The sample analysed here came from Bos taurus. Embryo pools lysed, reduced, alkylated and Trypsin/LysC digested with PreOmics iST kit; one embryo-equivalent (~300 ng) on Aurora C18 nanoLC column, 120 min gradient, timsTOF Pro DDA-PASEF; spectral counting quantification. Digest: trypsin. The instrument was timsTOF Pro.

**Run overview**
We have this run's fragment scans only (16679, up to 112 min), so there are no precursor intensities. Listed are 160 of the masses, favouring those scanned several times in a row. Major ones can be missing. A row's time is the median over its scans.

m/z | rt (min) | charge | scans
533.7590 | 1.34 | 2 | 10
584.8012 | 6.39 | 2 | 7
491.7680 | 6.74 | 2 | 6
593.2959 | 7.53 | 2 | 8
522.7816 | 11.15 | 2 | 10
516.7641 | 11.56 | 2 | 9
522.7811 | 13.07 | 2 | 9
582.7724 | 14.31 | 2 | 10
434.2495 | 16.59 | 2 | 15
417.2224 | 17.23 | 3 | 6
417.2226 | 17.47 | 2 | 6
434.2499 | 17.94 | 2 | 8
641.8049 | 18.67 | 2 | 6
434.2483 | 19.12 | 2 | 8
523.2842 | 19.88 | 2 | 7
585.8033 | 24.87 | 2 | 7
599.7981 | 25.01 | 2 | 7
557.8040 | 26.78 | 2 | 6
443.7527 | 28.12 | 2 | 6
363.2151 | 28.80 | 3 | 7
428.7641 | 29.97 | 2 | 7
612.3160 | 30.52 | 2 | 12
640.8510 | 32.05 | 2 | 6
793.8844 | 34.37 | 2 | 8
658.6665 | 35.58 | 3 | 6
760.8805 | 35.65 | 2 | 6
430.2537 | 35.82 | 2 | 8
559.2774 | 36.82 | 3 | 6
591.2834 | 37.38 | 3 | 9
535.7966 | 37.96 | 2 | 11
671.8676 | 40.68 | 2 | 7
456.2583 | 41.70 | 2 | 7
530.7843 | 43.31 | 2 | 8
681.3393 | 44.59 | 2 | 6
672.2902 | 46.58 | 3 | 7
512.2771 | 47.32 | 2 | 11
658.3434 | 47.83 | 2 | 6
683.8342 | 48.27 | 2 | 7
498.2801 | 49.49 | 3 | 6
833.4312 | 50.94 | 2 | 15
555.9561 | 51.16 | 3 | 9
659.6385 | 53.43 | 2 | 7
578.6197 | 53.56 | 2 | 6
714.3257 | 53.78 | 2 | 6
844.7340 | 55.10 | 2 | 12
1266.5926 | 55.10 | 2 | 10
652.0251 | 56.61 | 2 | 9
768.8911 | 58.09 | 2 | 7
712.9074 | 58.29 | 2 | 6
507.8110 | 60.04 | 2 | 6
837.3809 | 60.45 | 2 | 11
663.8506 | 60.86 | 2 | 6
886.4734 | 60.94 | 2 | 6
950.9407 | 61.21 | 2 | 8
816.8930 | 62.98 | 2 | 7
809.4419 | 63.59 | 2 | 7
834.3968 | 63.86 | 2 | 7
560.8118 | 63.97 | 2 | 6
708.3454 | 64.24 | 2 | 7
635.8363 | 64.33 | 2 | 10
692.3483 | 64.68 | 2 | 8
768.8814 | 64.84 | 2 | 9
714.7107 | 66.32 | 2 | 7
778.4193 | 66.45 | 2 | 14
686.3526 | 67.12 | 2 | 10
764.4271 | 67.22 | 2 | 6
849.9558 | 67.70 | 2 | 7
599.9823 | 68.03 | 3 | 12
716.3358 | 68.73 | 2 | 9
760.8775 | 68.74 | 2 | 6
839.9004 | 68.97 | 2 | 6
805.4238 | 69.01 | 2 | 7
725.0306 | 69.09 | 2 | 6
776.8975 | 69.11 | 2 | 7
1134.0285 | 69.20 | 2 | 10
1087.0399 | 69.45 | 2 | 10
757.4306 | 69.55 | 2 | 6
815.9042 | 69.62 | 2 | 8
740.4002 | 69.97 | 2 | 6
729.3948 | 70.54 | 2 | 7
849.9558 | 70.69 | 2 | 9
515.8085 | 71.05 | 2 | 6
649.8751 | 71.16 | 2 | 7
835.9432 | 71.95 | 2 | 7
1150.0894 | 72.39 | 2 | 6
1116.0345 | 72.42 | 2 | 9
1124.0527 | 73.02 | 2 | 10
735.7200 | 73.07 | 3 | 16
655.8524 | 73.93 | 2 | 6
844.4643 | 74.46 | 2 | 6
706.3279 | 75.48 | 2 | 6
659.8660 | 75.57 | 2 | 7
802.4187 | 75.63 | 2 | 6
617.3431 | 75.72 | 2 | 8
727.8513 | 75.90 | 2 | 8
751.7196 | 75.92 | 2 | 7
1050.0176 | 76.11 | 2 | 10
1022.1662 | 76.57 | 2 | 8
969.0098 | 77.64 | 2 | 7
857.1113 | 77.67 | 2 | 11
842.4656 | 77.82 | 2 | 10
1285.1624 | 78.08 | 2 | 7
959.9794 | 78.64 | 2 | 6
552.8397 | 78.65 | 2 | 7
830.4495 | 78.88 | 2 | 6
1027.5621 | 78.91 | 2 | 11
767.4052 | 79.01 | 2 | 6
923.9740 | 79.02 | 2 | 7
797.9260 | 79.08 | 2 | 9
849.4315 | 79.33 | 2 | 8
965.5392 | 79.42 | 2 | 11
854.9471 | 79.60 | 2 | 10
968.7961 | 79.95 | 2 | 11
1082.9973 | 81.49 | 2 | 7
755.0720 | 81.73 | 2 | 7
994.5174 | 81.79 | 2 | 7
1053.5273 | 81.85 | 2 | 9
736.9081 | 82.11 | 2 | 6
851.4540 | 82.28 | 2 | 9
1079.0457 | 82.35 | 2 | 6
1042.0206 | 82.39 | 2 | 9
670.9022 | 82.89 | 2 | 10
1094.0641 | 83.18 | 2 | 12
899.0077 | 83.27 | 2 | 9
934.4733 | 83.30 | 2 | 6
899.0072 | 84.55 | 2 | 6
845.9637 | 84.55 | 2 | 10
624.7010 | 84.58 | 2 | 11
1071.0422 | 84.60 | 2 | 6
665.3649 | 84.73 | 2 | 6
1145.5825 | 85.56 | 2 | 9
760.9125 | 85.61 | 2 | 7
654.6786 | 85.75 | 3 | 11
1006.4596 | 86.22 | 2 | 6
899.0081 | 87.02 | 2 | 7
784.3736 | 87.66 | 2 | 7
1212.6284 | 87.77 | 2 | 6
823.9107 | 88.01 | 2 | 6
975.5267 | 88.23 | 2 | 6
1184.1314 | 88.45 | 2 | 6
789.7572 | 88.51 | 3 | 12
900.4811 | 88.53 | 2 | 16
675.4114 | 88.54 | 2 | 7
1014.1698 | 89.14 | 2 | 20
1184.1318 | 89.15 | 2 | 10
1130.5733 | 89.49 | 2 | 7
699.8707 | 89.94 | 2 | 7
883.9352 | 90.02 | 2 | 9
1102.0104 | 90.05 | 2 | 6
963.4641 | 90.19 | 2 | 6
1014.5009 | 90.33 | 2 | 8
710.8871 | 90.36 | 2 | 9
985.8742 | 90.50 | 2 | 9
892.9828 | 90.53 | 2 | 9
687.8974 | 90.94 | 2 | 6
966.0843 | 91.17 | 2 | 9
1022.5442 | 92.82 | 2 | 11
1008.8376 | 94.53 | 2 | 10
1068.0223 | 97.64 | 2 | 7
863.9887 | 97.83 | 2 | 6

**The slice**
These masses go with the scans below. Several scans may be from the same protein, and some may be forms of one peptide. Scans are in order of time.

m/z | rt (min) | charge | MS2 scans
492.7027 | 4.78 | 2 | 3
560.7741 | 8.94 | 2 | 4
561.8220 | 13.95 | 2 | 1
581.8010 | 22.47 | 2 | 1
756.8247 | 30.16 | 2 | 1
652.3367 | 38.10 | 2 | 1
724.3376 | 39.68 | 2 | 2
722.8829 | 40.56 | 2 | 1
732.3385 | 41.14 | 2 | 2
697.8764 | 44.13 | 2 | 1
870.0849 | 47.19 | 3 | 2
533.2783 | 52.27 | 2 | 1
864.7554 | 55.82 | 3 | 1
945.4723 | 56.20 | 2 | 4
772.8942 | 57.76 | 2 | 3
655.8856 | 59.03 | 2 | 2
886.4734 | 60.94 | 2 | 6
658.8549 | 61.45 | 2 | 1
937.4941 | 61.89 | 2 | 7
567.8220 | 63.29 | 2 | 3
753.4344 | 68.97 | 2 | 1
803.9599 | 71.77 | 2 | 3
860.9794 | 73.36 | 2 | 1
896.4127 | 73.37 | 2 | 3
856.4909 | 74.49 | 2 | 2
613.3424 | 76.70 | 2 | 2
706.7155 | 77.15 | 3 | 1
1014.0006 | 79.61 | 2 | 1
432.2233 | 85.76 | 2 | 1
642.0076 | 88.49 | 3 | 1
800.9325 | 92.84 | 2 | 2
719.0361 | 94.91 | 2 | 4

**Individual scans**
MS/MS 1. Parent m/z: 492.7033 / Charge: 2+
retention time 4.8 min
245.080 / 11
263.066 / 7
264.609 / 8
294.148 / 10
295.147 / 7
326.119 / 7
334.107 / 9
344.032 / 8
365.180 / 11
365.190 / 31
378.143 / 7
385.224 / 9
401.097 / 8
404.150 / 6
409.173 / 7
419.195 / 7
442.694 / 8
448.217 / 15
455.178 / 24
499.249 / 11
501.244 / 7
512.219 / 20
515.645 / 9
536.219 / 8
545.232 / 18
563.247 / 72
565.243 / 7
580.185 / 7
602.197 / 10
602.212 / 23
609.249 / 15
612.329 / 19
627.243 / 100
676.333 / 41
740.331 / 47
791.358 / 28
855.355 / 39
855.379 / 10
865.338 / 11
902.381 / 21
Candidates: {"EDIDM(+15.99)AM(+15.99)K": 0.99}
Protein: Hydroxyacyl-coenzyme A dehydrogenase, mitochondrial (HADH, F1N338)
Annotated peaks:
294.148 → y2
365.190 → y3
512.219 → y4
627.243 → y5
740.331 → y6
855.355 → y7
245.080 → b2
563.247 → y5-CH4SO
609.249 → y5-H2O
676.333 → y6-CH4SO
791.358 → y7-CH4SO
455.178 → b4-H2O
602.212 → b5-H2O
334.107 → int DM(+15.99)A

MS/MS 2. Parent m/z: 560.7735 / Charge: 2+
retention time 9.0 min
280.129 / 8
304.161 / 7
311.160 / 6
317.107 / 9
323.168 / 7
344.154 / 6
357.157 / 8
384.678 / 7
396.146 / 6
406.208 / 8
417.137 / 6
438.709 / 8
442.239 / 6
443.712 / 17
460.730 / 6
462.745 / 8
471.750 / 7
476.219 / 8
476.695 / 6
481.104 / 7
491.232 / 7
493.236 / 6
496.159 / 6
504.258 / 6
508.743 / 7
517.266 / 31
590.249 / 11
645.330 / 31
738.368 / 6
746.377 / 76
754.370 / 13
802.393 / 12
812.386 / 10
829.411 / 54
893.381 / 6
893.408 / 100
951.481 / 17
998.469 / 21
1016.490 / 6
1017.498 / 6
Candidates: {"NIM(+15.99)TQNVER": 0.99}
Protein: Vesicle-associated membrane protein 8 (VAMP8, Q3T0Y8)
Annotated peaks:
304.161 → y2
517.266 → y4
645.330 → y5
323.168 → y5^2+
746.377 → y6
893.408 → y7
476.219 → b4
829.411 → y7-CH4SO
357.157 → b3-H2O
344.154 → int TQN

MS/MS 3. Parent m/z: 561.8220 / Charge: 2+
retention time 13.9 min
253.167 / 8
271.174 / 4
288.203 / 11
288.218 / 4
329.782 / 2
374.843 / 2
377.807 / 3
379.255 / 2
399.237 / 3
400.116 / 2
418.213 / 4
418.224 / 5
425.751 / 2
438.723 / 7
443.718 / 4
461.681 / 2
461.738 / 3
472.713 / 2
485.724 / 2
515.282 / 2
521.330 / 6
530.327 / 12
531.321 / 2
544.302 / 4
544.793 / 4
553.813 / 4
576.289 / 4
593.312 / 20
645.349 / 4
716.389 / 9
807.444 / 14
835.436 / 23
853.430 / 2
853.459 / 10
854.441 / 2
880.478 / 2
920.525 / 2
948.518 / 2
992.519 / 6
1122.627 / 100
Candidates: {"LRHADLEIR": 0.99}
Protein: Major vault protein (MVP, Q3SYU9)
Annotated peaks:
288.203 → y2
530.327 → y4
645.349 → y5
716.389 → y6
853.459 → y7
593.312 → b5
835.436 → b7
418.224 → b7^2+
948.518 → b8
271.174 → y2-NH3
399.237 → y3-H2O
992.519 → y8-NH3
253.167 → b2-NH3
576.289 → b5-NH3
379.255 → a3
807.444 → a7
920.525 → a8
1122.627 → precursor

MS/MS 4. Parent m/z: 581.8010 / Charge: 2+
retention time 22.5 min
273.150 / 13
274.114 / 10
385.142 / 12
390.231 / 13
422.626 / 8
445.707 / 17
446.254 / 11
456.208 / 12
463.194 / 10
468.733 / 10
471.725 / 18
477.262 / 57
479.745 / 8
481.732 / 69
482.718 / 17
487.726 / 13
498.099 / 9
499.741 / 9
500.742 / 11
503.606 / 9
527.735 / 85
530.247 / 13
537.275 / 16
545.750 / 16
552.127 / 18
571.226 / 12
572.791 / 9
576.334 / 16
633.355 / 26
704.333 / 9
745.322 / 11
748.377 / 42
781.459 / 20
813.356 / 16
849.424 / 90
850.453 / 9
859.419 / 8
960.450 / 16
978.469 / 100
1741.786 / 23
Candidates: {"ALETDGVSGVSK": 0.99}
Protein: SUZ12 polycomb repressive complex 2 subunit (SUZ12, A0A3Q1M792)
Annotated peaks:
390.231 → y4
477.262 → y5
576.334 → y6
633.355 → y7
748.377 → y8
849.424 → y9
978.469 → y10
530.247 → b5
960.450 → y10-H2O
537.275 → y11-H2O^2+
572.791 → precursor-H2O^2+

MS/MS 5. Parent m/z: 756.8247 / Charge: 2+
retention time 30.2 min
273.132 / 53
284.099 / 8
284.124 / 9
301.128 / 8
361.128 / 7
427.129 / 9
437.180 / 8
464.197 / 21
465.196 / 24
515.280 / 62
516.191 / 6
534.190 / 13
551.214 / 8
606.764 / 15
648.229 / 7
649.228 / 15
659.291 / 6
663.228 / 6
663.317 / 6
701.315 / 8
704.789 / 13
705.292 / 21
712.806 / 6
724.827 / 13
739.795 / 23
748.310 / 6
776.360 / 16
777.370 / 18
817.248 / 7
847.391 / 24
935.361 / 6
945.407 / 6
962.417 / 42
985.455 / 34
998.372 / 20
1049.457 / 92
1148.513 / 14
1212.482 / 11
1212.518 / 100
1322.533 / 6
Candidates: {"NWYSDANM(+15.99)PAEAK": 0.99}
Protein: alkaline phosphatase (LOC516378, E1BJE3)
Annotated peaks:
515.280 → y5
776.360 → y7
847.391 → y8
962.417 → y9
1049.457 → y10
1212.518 → y11
606.764 → y11^2+
301.128 → b2
464.197 → b3
551.214 → b4
998.372 → b8
945.407 → y9-NH3
985.455 → y10-CH4SO
1148.513 → y11-CH4SO
284.099 → b2-NH3
534.190 → b4-NH3
648.229 → b5-H2O
649.228 → b5-NH3
273.132 → a2
724.827 → precursor-CH4SO^2+
748.310 → precursor-NH3^2+
437.180 → int WYS

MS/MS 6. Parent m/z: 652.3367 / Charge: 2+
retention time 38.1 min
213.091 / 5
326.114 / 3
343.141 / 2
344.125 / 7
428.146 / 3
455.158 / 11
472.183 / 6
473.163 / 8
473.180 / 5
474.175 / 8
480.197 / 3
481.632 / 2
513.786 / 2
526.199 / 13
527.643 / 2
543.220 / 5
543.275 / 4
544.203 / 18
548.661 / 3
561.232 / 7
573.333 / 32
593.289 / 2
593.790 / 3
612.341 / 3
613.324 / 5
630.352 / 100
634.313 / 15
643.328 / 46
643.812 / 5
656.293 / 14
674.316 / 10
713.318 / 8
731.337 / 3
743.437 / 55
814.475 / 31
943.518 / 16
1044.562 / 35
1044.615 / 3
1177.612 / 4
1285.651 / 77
Candidates: {"QMTEALGPSTIR": 0.99}
Protein: Major vault protein (MVP, Q3SYU9)
Annotated peaks:
573.333 → y5
630.352 → y6
743.437 → y7
814.475 → y8
943.518 → y9
1044.562 → y10
561.232 → b5
674.316 → b6
731.337 → b7
612.341 → y6-H2O
613.324 → y6-NH3
513.786 → y10-H2O^2+
343.141 → b3-H2O
344.125 → b3-NH3
472.183 → b4-H2O
473.163 → b4-NH3
543.220 → b5-H2O
544.203 → b5-NH3
643.328 → precursor-H2O^2+

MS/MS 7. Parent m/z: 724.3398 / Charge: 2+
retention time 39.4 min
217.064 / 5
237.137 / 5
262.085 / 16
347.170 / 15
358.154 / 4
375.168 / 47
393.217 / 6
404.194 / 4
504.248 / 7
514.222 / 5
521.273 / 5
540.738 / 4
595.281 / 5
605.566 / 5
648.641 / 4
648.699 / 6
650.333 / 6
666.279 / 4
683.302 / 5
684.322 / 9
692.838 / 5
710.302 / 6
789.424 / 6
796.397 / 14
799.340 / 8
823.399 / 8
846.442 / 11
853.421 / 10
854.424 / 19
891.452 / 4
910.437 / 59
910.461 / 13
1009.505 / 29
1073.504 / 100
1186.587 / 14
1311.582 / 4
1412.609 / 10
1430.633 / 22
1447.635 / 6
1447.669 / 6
Candidates: {"M(+15.99)NIYGGFQQM(+15.99)VK": 0.99}
Protein: Mitochondrial adenyl nucleotide antiporter SLC25A24 (SLC25A24, A5PJZ1)
Annotated peaks:
393.217 → y3
521.273 → y4
796.397 → y6
853.421 → y7
910.437 → y8
1073.504 → y9
1186.587 → y10
262.085 → b2
375.168 → b3
799.340 → b7
504.248 → y4-NH3
789.424 → y7-CH4SO
846.442 → y8-CH4SO
1009.505 → y9-CH4SO
347.170 → a3
1447.669 → precursor

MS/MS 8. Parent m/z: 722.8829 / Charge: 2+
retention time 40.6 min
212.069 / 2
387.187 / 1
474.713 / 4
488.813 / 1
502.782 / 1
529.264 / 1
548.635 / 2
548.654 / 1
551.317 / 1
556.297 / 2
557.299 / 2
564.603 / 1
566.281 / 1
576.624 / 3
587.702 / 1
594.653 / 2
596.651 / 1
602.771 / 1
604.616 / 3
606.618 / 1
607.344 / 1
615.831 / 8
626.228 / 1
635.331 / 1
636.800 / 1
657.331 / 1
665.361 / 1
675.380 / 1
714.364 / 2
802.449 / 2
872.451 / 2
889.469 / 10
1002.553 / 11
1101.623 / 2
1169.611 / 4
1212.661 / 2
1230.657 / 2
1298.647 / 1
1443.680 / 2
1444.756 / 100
Candidates: {"DVEVLSQRLEEK": 0.99}
Protein: Myosin-10 (MYH10, Q27991)
Annotated peaks:
802.449 → y6
889.469 → y7
1002.553 → y8
1101.623 → y9
551.317 → y9^2+
1230.657 → y10
615.831 → y10^2+
665.361 → y11^2+
556.297 → b5
1169.611 → b10
1298.647 → b11
387.187 → y3-H2O
872.451 → y7-NH3
1212.661 → y10-H2O
714.364 → precursor-NH3^2+
1444.756 → precursor

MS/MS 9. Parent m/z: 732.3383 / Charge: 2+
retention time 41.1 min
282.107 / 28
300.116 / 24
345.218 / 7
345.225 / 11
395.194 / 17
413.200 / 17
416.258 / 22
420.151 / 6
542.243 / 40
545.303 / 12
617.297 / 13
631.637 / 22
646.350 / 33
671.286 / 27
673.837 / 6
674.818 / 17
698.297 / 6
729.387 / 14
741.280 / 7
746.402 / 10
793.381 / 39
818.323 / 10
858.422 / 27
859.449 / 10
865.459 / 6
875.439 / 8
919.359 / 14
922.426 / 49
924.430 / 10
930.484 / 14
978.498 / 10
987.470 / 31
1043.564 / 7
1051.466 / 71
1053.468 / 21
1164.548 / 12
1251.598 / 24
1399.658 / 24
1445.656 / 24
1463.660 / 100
Candidates: {"DPSLEEM(+15.99)TEAAVR": 0.99}
Protein: alkaline phosphatase (LOC516378, E1BJE3)
Annotated peaks:
345.225 → y3
416.258 → y4
545.303 → y5
646.350 → y6
793.381 → y7
922.426 → y8
1051.466 → y9
1164.548 → y10
1251.598 → y11
674.818 → y12^2+
300.116 → b3
413.200 → b4
542.243 → b5
671.286 → b6
818.323 → b7
919.359 → b8
729.387 → y7-CH4SO
858.422 → y8-CH4SO
987.470 → y9-CH4SO
617.297 → y11-H2O^2+
282.107 → b3-H2O
395.194 → b4-H2O
1463.660 → precursor

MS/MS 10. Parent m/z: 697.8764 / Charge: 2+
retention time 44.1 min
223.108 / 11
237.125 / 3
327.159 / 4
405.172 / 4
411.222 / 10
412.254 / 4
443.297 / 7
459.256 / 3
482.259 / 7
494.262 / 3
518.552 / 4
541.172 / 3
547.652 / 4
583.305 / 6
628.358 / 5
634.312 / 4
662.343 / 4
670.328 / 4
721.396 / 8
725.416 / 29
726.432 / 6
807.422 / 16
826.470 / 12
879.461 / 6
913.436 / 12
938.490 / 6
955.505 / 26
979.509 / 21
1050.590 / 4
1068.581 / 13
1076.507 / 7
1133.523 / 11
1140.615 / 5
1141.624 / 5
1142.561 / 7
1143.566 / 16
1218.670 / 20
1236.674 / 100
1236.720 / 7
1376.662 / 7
Candidates: {"ASPALETPIAAEPK": 0.90}
Protein: Ribosomal L1 domain-containing protein 1 (RSL1D1, A4FV97)
Annotated peaks:
628.358 → y6
725.416 → y7
826.470 → y8
955.505 → y9
1068.581 → y10
1236.674 → y12
327.159 → b4
670.328 → b7
938.490 → y9-NH3
1050.590 → y10-H2O
1218.670 → y12-H2O
411.222 → int PALE
482.259 → int PIAAE

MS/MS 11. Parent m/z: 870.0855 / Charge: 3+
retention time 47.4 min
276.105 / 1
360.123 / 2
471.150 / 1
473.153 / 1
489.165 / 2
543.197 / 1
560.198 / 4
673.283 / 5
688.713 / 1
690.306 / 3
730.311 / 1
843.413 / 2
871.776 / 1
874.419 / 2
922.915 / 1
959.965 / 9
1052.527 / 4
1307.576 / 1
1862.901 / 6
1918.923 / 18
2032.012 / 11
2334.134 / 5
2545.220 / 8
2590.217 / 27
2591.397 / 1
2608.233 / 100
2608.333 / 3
Candidates: {"QM(+15.99)TEALGPSTIRDM(+31.99)AVAGPEMQVK": 0.20, "QM(+15.99)TEALGPSTIRDMAVAGPEM(+31.99)QVK": 0.20}
The fragments leave the site open.
Protein: Major vault protein (MVP, Q3SYU9), if the peptide is right
Annotated peaks for the leading candidate:
1307.576 → y12
1918.923 → y18
959.965 → y18^2+
2032.012 → y19
276.105 → b2
690.306 → b6
874.419 → y16-NH3^2+
360.123 → b3-NH3
489.165 → b4-NH3
560.198 → b5-NH3
673.283 → b6-NH3
730.311 → b7-NH3
2608.233 → precursor

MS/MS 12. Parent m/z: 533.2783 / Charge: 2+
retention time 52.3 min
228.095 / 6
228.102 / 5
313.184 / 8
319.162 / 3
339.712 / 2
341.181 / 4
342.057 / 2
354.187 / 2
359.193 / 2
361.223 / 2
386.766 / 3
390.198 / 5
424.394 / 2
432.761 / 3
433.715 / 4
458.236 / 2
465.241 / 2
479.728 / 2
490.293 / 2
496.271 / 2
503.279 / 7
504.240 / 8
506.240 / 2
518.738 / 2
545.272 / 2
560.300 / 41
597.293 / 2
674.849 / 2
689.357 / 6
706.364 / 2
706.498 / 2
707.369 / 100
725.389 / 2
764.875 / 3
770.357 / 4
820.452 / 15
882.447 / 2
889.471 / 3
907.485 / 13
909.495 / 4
Candidates: {"GTSIFGLADGK": 0.99}
Protein: alkaline phosphatase (LOC516378, E1BJE3)
Annotated peaks:
319.162 → y3
390.198 → y4
503.279 → y5
560.300 → y6
707.369 → y7
354.187 → y7^2+
820.452 → y8
907.485 → y9
359.193 → b4
689.357 → y7-H2O
889.471 → y9-H2O
228.095 → b3-H2O
341.181 → b4-H2O
545.272 → b6-H2O

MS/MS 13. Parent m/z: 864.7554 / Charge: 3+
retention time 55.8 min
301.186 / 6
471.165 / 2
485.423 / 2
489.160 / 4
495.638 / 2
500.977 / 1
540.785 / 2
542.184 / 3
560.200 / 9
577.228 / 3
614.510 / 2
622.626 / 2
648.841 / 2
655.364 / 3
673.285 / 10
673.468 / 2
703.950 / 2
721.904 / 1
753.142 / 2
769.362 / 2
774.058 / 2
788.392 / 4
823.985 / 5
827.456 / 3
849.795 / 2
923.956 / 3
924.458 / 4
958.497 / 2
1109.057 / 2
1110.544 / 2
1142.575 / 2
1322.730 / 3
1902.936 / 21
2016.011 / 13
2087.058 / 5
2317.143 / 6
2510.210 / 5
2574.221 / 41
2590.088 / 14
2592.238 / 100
Candidates: {"QM(+15.99)TEALGPSTIRDM(+15.99)AVAGPEMQVK": 0.90}
Protein: Major vault protein (MVP, Q3SYU9)
Annotated peaks:
788.392 → y7
958.497 → y9
1902.936 → y18
2016.011 → y19
2087.058 → y20
2317.143 → y22
577.228 → b5
489.160 → b4-NH3
560.200 → b5-NH3
673.285 → b6-NH3
2592.238 → precursor

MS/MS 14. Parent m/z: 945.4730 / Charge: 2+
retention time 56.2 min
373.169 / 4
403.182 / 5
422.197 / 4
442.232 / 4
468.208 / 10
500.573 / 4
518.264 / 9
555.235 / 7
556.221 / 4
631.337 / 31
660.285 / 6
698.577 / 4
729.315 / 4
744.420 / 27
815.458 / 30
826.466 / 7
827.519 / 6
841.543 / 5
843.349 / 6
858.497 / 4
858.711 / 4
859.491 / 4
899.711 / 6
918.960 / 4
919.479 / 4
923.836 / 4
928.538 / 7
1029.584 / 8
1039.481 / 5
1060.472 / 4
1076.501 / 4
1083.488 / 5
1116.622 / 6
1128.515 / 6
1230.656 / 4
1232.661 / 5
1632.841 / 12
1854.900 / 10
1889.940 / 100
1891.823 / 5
Candidates: {"EQLDSSNSTIAILQNEK": 0.99}
Protein: General vesicular transport factor p115 (USO1, P41541)
Annotated peaks:
518.264 → y4
631.337 → y5
744.420 → y6
815.458 → y7
928.538 → y8
1029.584 → y9
1116.622 → y10
1230.656 → y11
1632.841 → y15
660.285 → b6
373.169 → y3-NH3
468.208 → b4-H2O
555.235 → b5-H2O
556.221 → b5-NH3
843.349 → b8-H2O
1128.515 → b11-H2O
1889.940 → precursor
403.182 → int LDSS

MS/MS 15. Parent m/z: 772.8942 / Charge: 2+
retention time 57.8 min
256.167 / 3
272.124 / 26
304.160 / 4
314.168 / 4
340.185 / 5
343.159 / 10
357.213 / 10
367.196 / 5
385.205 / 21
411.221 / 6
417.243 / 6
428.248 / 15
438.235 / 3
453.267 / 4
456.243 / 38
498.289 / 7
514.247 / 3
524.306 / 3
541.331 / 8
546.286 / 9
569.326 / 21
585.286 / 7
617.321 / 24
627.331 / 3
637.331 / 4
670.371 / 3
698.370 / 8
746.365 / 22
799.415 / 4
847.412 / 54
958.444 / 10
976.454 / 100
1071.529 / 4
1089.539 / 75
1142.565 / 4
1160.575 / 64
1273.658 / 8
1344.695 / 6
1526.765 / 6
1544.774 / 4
Candidates: {"AEALAIETEAELER": 0.99}
Protein: Major vault protein (MVP, Q3SYU9)
Annotated peaks:
304.160 → y2
417.243 → y3
546.286 → y4
617.321 → y5
746.365 → y6
847.412 → y7
976.454 → y8
1089.539 → y9
1160.575 → y10
1273.658 → y11
637.331 → y11^2+
1344.695 → y12
272.124 → b3
385.205 → b4
456.243 → b5
569.326 → b6
698.370 → b7
799.415 → b8
958.444 → y8-H2O
1071.529 → y9-H2O
1142.565 → y10-H2O
367.196 → b4-H2O
438.235 → b5-H2O
357.213 → a4
428.248 → a5
541.331 → a6
670.371 → a7
1544.774 → precursor
256.167 → int ALA
314.168 → int EAL

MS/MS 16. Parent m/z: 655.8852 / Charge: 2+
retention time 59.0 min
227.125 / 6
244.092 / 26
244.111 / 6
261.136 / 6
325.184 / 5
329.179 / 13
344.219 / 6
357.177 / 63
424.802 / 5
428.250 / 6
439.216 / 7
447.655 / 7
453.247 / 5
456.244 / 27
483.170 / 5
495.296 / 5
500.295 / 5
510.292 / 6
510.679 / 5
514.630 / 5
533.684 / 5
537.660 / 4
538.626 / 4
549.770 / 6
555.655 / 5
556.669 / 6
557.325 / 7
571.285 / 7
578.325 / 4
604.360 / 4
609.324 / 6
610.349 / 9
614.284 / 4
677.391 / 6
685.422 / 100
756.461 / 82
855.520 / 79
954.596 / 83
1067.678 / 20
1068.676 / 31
Candidates: {"NELVVAPAGVTLK": 0.90}
Protein: Inosine-5'-monophosphate dehydrogenase 1 (IMPDH1, A0JNA3)
Annotated peaks:
685.422 → y7
756.461 → y8
855.520 → y9
954.596 → y10
1067.678 → y11
244.092 → b2
357.177 → b3
456.244 → b4
344.219 → y3-NH3
439.216 → b4-NH3
609.324 → b6-NH3
329.179 → a3
428.250 → a4
325.184 → int PAGV

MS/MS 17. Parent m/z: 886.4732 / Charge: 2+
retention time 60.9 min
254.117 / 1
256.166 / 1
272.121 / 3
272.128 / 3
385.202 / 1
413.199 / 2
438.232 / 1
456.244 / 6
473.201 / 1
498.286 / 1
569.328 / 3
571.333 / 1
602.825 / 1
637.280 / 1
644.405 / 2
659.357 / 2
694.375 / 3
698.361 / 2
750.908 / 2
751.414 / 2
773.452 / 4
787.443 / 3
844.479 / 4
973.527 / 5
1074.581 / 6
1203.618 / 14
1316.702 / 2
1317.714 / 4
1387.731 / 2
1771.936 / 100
Relative to scan 15, the neutral mass is about 227.16 Da heavier. Shared peaks include scan 15's b3, b4, b5, b6 and b7. Moved by the same mass: that scan's y3 to 644.405 (y5 here), y4 to 773.452 (y6 here), y5 to 844.479 (y7 here), y6 to 973.527 (y8 here), y7 to 1074.581 (y9 here).
Candidates: {"AEALAIETEAELERVK": 0.99}
Protein: Major vault protein (MVP, Q3SYU9)
Annotated peaks:
644.405 → y5
773.452 → y6
844.479 → y7
973.527 → y8
1074.581 → y9
1203.618 → y10
1316.702 → y11
1387.731 → y12
694.375 → y12^2+
750.908 → y13^2+
272.121 → b3
385.202 → b4
456.244 → b5
569.328 → b6
698.361 → b7
254.117 → b3-H2O
438.232 → b5-H2O
1771.936 → precursor
256.166 → int ALA
751.414 → y13^2+ M+1

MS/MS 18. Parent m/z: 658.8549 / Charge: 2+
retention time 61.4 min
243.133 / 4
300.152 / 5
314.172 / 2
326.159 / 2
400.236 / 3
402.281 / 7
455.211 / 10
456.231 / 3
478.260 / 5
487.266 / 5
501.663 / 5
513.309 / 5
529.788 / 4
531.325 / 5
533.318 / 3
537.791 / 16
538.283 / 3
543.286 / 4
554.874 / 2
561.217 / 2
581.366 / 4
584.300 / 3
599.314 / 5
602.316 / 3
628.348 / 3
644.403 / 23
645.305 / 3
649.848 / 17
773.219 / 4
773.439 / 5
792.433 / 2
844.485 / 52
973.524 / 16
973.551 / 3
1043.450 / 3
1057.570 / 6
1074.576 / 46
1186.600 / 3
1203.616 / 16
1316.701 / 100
Compared with scan 17, the neutral mass is about 455.24 Da lighter. The peaks in common include scan 17's y5, y6, y7, y8, y9 and y10.
Candidates: {"IETEAELERVK": 0.99}
Protein: Major vault protein (MVP, Q3SYU9)
Annotated peaks:
402.281 → y3
531.325 → y4
644.403 → y5
773.439 → y6
844.485 → y7
973.524 → y8
487.266 → y8^2+
1074.576 → y9
537.791 → y9^2+
1203.616 → y10
602.316 → y10^2+
243.133 → b2
513.309 → y4-H2O
478.260 → y8-H2O^2+
1186.600 → y10-NH3
455.211 → b4-H2O
649.848 → precursor-H2O^2+
1316.701 → precursor
314.172 → int AEL

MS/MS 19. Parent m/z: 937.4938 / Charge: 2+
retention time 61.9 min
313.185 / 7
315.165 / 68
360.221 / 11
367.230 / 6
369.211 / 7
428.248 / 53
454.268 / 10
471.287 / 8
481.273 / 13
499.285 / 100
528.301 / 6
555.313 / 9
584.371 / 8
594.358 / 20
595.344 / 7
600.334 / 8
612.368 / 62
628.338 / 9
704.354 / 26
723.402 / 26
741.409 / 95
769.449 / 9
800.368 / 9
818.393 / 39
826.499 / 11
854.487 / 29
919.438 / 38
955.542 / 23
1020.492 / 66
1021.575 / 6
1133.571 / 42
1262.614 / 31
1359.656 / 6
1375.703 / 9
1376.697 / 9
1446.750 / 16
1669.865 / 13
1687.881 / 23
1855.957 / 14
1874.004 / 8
Candidates: {"SVQLAIEITTNSQEAAAK": 0.99}
Protein: a variant or close relative of Major vault protein (MVP, Q3SYU9)
Annotated peaks:
360.221 → y4
704.354 → y7
818.393 → y8
919.438 → y9
1020.492 → y10
1133.571 → y11
1262.614 → y12
1375.703 → y13
1446.750 → y14
1687.881 → y16
315.165 → b3
428.248 → b4
499.285 → b5
612.368 → b6
741.409 → b7
854.487 → b8
955.542 → b9
1669.865 → y16-H2O
481.273 → b5-H2O
594.358 → b6-H2O
595.344 → b6-NH3
723.402 → b7-H2O
471.287 → a5
584.371 → a6
826.499 → a8
313.185 → int QLA
1376.697 → y13 M+1

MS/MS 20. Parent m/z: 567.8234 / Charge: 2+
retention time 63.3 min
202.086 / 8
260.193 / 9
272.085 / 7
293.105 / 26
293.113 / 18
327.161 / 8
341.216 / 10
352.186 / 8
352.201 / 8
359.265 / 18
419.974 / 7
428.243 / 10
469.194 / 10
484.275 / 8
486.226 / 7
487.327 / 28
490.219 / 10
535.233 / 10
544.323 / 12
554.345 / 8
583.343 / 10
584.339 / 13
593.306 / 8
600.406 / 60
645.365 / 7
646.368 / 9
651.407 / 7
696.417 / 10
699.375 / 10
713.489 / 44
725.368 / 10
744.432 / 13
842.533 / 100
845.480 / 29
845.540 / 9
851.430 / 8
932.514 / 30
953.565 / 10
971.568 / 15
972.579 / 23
Candidates: {"YEELLQVIK": 0.90, "YEELIQVIK": 0.10}
These differ only by I and L, which have the same mass.
Protein: NADPH-dependent 3-demethoxyubiquinone 3-hydroxylase, mitochondrial (COQ7, Q2TBW2)
Annotated peaks for the leading candidate:
260.193 → y2
359.265 → y3
487.327 → y4
600.406 → y5
713.489 → y6
842.533 → y7
971.568 → y8
293.113 → b2
535.233 → b4
953.565 → y8-H2O
341.216 → int LQV
484.275 → int ELLQ

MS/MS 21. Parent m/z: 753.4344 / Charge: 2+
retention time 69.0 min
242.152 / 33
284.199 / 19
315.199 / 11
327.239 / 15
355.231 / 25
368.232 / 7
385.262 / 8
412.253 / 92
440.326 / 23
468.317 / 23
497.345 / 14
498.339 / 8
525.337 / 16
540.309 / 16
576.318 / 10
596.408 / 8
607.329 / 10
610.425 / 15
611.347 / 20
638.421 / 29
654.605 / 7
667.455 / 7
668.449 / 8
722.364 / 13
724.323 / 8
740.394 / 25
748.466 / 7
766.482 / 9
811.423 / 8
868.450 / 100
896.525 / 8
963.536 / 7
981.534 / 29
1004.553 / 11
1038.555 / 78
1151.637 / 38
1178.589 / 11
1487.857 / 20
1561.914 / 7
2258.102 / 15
Candidates: {"ALGLLGLGAEAQPPAK": 0.99}
Protein: Major vault protein (MVP, Q3SYU9)
Annotated peaks:
315.199 → y3
412.253 → y4
540.309 → y5
611.347 → y6
740.394 → y7
811.423 → y8
868.450 → y9
981.534 → y10
1038.555 → y11
1151.637 → y12
576.318 → y12^2+
242.152 → b3
355.231 → b4
468.317 → b5
525.337 → b6
638.421 → b7
766.482 → b9
963.536 → y10-H2O
748.466 → b9-H2O
327.239 → a4
497.345 → a6
610.425 → a7

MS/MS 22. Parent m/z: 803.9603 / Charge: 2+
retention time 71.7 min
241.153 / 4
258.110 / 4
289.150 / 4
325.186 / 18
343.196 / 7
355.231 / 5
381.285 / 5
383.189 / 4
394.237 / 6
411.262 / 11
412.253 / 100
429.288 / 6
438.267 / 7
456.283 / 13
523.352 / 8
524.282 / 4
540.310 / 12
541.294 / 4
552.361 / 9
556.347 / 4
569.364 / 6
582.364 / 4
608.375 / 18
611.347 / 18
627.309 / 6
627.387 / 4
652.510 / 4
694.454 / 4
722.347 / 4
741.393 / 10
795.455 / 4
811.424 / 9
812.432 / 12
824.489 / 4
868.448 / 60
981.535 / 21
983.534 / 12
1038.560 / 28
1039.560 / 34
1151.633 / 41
Relative to scan 21, the neutral mass is about 101.05 Da heavier. Shared peaks include scan 21's y4, y5, y6, y8, y9, y10, y11 and y12. Shifted by that mass: scan 21's b3 to 343.196 (b4 here), b4 to 456.283 (b5 here), b5 to 569.364 (b6 here).
Candidates: {"TALGLLGLGAEAQPPAK": 0.99}
Protein: Major vault protein (MVP, Q3SYU9)
Annotated peaks:
412.253 → y4
540.310 → y5
611.347 → y6
811.424 → y8
868.448 → y9
981.535 → y10
1038.560 → y11
1151.633 → y12
343.196 → b4
456.283 → b5
569.364 → b6
325.186 → b4-H2O
438.267 → b5-H2O
608.375 → b7-H2O
795.455 → precursor-NH3^2+
355.231 → int ALGL
1039.560 → y11 M+1

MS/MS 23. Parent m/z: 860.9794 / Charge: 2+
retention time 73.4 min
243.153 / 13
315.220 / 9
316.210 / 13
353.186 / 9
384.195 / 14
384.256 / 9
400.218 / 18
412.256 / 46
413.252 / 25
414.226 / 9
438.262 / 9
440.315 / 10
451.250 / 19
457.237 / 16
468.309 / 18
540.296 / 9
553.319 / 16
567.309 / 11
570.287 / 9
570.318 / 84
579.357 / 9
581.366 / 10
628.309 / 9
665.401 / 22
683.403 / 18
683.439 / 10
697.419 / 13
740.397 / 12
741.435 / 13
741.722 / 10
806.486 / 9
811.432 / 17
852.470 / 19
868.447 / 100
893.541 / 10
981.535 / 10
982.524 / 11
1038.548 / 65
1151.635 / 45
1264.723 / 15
Against scan 22, the neutral mass is about 114.04 Da heavier. The peaks in common include that scan's y4, y8, y9, y10, y11 and y12. Shifted by that mass: scan 22's b4 to 457.237 (b5 here), b5 to 570.318 (b6 here), b6 to 683.403 (b7 here).
Candidates: {"NTALGLLGLGAEAQPPAK": 0.99}
Protein: Major vault protein (MVP, Q3SYU9)
Annotated peaks:
412.256 → y4
740.397 → y7
811.432 → y8
868.447 → y9
981.535 → y10
1038.548 → y11
1151.635 → y12
1264.723 → y13
400.218 → b4
457.237 → b5
570.318 → b6
683.403 → b7
567.309 → y12-H2O^2+
665.401 → b7-H2O
852.470 → precursor-NH3^2+

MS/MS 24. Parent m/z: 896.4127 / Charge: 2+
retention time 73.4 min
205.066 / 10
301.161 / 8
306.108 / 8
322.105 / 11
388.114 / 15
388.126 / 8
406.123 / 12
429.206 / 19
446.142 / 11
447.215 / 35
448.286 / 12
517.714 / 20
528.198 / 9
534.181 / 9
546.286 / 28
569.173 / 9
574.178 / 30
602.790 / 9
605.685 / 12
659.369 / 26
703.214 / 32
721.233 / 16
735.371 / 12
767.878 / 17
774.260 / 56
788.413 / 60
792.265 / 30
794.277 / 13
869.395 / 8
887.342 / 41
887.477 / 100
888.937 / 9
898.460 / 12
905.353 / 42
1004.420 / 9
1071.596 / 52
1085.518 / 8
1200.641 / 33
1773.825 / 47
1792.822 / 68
Candidates: {"EEM(+15.99)GEEAIVELVENGK": 0.99}
Protein: Myosin-9 (MYH9, F1MQ37)
Annotated peaks:
447.215 → y4
546.286 → y5
659.369 → y6
788.413 → y7
887.477 → y8
1071.596 → y10
1200.641 → y11
406.123 → b3
721.233 → b6
792.265 → b7
905.353 → b8
1004.420 → b9
429.206 → y4-H2O
388.114 → b3-H2O
574.178 → b5-H2O
703.214 → b6-H2O
774.260 → b7-H2O
887.342 → b8-H2O

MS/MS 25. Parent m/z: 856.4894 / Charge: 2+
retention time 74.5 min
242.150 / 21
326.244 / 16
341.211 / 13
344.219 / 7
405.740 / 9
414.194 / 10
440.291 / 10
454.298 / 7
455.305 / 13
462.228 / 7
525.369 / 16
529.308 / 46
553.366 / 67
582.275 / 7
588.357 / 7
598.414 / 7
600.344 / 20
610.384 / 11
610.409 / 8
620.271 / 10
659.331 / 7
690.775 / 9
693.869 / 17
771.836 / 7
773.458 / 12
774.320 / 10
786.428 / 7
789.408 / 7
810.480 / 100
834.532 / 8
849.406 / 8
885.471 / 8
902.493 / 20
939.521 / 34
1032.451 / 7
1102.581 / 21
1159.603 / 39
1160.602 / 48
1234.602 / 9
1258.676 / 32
Candidates: {"VLIQVGYEPLAPTVGR": 0.99}
Protein: Mitochondrial carrier homolog 2 (MTCH2, Q9N285)
Annotated peaks:
529.308 → y5
600.344 → y6
810.480 → y8
405.740 → y8^2+
939.521 → y9
1102.581 → y10
1159.603 → y11
1258.676 → y12
693.869 → y13^2+
326.244 → b3
454.298 → b4
553.366 → b5
610.384 → b6
773.458 → b7
902.493 → b8
885.471 → b8-NH3
525.369 → a5
242.150 → int IQ
1160.602 → y11 M+1

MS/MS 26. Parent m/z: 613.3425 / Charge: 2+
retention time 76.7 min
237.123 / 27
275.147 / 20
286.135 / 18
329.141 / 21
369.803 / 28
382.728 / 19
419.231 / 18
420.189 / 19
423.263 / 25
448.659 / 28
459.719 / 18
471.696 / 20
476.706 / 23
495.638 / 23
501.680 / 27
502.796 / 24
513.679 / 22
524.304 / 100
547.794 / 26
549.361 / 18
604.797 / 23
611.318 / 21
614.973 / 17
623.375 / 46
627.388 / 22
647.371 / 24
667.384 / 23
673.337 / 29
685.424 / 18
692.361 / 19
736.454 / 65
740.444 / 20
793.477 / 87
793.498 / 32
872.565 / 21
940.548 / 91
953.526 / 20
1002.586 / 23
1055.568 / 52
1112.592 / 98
Candidates: {"IGDFGLVTYLK": 0.99}
Protein: Interferon-induced, double-stranded RNA-activated protein kinase (EIF2AK2, F6Q5B6)
Annotated peaks:
423.263 → y3
524.304 → y4
623.375 → y5
736.454 → y6
793.477 → y7
940.548 → y8
1055.568 → y9
1112.592 → y10
286.135 → b3
547.794 → y10-H2O^2+

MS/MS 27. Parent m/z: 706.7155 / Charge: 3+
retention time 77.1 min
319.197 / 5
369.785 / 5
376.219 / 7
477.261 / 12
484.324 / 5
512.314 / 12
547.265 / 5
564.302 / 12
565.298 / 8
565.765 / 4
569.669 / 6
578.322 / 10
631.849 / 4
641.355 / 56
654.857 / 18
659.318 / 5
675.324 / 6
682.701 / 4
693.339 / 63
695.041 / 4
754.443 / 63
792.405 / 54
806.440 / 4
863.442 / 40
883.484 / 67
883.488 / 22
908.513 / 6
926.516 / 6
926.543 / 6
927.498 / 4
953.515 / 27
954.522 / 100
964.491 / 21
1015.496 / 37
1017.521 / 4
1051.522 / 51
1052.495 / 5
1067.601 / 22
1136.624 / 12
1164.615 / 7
Candidates: {"RELLELEALSTAVESTGTAK": 0.99}
Protein: Major vault protein (MVP, Q3SYU9)
Annotated peaks:
319.197 → y3
376.219 → y4
477.261 → y5
564.302 → y6
693.339 → y7
792.405 → y8
863.442 → y9
964.491 → y10
1051.522 → y11
1164.615 → y12
512.314 → b4
641.355 → b5
754.443 → b6
883.488 → b7
954.522 → b8
1067.601 → b9
547.265 → y6-NH3
675.324 → y7-H2O
1136.624 → b10-H2O
654.857 → b12-H2O^2+
484.324 → a4

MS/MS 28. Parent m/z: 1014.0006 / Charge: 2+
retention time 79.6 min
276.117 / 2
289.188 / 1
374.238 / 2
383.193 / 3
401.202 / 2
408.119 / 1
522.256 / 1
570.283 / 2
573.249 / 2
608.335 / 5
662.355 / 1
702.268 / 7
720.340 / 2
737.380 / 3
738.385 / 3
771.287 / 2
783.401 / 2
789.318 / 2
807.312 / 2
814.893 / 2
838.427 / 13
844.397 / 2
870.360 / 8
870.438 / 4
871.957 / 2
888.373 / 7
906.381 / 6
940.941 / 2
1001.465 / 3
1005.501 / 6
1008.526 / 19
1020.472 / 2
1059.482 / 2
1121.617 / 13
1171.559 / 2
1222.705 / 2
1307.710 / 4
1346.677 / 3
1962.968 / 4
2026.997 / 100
Candidates: {"EGTIGDM(+15.99)SVLGITESFQVK": 0.99}
Protein: T-complex protein 1 subunit beta (CCT2, Q3ZBH0)
Annotated peaks:
374.238 → y3
608.335 → y5
737.380 → y6
838.427 → y7
1008.526 → y9
1121.617 → y10
1307.710 → y12
870.438 → y16^2+
401.202 → b4
573.249 → b6
807.312 → b8
906.381 → b9
720.340 → y6-NH3
383.193 → b4-H2O
702.268 → b7-H2O
888.373 → b9-H2O
1001.465 → b10-H2O
1171.559 → b12-H2O
1005.501 → precursor-NH3^2+
2026.997 → precursor

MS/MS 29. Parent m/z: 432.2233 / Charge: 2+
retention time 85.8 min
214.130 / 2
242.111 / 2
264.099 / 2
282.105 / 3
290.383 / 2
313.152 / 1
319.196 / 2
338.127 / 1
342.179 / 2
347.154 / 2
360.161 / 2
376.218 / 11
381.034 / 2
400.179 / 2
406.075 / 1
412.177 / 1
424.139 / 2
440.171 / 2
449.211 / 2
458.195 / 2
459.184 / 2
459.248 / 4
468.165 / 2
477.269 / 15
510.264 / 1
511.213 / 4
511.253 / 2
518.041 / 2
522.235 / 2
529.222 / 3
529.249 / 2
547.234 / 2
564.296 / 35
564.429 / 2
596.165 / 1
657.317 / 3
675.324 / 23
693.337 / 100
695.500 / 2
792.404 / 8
Compared with scan 27, this peptide measures about 1254.69 Da lighter. The peaks in common include that scan's y3, y4, y5, y6, y7 and y8.
Candidates: {"AVESTGTAK": 0.99}
Protein: Major vault protein (MVP, Q3SYU9)
Annotated peaks:
319.196 → y3
376.218 → y4
477.269 → y5
564.296 → y6
693.337 → y7
792.404 → y8
675.324 → y7-H2O
347.154 → int STGT

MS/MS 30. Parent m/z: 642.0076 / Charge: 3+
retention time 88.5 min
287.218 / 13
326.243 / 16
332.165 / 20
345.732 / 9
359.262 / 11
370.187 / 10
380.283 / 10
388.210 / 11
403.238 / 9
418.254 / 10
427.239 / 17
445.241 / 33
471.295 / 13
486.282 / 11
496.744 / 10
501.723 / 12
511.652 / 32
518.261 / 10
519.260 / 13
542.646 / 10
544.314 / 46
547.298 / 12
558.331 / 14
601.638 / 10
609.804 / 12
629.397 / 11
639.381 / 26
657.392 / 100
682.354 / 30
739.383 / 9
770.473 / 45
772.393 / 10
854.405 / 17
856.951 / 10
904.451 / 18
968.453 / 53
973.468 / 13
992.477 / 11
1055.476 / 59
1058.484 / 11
Candidates: {"VILPSFLVSGGDGFQM(+15.99)IK": 0.90}
Protein: 5'-nucleotidase (NT5E, Q05927)
Annotated peaks:
682.354 → y5
739.383 → y6
370.187 → y6^2+
854.405 → y7
968.453 → y9
1055.476 → y10
326.243 → b3
657.392 → b6
770.473 → b7
518.261 → y4-NH3
904.451 → y17-NH3^2+
639.381 → b6-H2O
629.397 → a6
445.241 → int LPSF

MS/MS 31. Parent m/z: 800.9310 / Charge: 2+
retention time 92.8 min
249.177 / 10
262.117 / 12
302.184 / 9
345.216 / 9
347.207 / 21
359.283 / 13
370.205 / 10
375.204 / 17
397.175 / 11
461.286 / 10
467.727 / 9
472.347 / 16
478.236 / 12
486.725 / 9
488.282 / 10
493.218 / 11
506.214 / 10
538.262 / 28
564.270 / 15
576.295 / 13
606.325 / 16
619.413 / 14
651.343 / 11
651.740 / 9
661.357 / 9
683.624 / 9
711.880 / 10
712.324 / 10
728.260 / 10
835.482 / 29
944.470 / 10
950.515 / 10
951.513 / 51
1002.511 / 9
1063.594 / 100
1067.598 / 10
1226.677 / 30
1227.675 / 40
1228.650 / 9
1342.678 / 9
Candidates: {"FGGIYLDTDFIVLK": 0.99}
Protein: Lactosylceramide 4-alpha-galactosyltransferase (A4GALT, A0AAA9TPT9)
Annotated peaks:
472.347 → y4
619.413 → y5
835.482 → y7
950.515 → y8
1063.594 → y9
1226.677 → y10
262.117 → b3
375.204 → b4
538.262 → b5
651.343 → b6
347.207 → a4
1227.675 → y10 M+1

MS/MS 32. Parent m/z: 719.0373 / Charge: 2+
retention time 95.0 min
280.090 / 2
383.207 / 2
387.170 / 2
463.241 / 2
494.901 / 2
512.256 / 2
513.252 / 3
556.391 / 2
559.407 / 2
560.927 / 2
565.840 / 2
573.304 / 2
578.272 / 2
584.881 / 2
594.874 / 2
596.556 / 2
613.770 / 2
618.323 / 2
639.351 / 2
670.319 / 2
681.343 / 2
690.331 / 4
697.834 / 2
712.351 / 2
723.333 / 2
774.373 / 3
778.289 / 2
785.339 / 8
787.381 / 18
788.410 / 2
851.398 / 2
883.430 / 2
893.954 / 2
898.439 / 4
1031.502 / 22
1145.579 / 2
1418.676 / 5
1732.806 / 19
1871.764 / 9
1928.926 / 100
Candidates: no peptide assigned
A peptide near this m/z would explain some peaks: LIPVWEASDLPFPSHYQR [z=3] - y5 690.331, y6 787.381, y8 1031.502, y14 1732.806, y16 1928.926

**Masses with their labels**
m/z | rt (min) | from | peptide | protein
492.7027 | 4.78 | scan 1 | EDIDM(+15.99)AM(+15.99)K | HADH
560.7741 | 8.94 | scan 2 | NIM(+15.99)TQNVER | VAMP8
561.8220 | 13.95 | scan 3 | LRHADLEIR | MVP
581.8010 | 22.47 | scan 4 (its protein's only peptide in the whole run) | ALETDGVSGVSK | SUZ12 (rests on one peptide)
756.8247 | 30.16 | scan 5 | NWYSDANM(+15.99)PAEAK | alkaline phosphatase (E1BJE3)
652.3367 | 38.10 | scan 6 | QMTEALGPSTIR | MVP
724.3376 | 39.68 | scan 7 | M(+15.99)NIYGGFQQM(+15.99)VK | SLC25A24
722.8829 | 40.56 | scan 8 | DVEVLSQRLEEK | MYH10
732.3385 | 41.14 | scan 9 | DPSLEEM(+15.99)TEAAVR | alkaline phosphatase (E1BJE3)
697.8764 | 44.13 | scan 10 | ASPALETPIAAEPK | RSL1D1
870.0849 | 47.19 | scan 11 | QM(+15.99)TEALGPSTIRDM(+31.99)AVAGPEMQVK (only a guess) | MVP, if the peptide is right
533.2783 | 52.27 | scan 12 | GTSIFGLADGK | alkaline phosphatase (E1BJE3)
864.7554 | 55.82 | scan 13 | QM(+15.99)TEALGPSTIRDM(+15.99)AVAGPEMQVK | MVP
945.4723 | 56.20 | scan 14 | EQLDSSNSTIAILQNEK | USO1
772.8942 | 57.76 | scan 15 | AEALAIETEAELER | MVP
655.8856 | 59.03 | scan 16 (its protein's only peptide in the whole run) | NELVVAPAGVTLK | IMPDH1 (rests on one peptide)
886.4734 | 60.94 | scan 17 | AEALAIETEAELERVK | MVP
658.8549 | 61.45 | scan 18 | IETEAELERVK | MVP
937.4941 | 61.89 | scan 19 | SVQLAIEITTNSQEAAAK | a variant or close relative of MVP
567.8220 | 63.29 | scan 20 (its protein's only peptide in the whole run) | YEELLQVIK | COQ7 (rests on one peptide)
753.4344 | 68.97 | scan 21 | ALGLLGLGAEAQPPAK | MVP
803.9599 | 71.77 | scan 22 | TALGLLGLGAEAQPPAK | MVP
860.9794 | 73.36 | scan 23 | NTALGLLGLGAEAQPPAK | MVP
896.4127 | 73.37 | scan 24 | EEM(+15.99)GEEAIVELVENGK | MYH9
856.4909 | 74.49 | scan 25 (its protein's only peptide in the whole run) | VLIQVGYEPLAPTVGR | MTCH2 (rests on one peptide)
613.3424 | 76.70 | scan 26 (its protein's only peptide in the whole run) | IGDFGLVTYLK | EIF2AK2 (rests on one peptide)
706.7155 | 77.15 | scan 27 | RELLELEALSTAVESTGTAK | MVP
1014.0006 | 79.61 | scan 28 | EGTIGDM(+15.99)SVLGITESFQVK | CCT2
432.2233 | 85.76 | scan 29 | AVESTGTAK | MVP
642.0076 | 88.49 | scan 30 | VILPSFLVSGGDGFQM(+15.99)IK | NT5E
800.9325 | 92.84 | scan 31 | FGGIYLDTDFIVLK | A4GALT
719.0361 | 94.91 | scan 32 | unknown | -

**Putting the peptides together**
- Scans 3, 6, 13, 15, 17, 18, 19, 21, 22, 23, 27 and 29: 12 peptides of Major vault protein (MVP, Q3SYU9) or of its close relatives. Scan 11 may belong here too.
- Scans 5, 9 and 12: 3 peptides of alkaline phosphatase (LOC516378, E1BJE3). These scans cover residues 186-198, 304-316 and 390-400 of its 530 residues.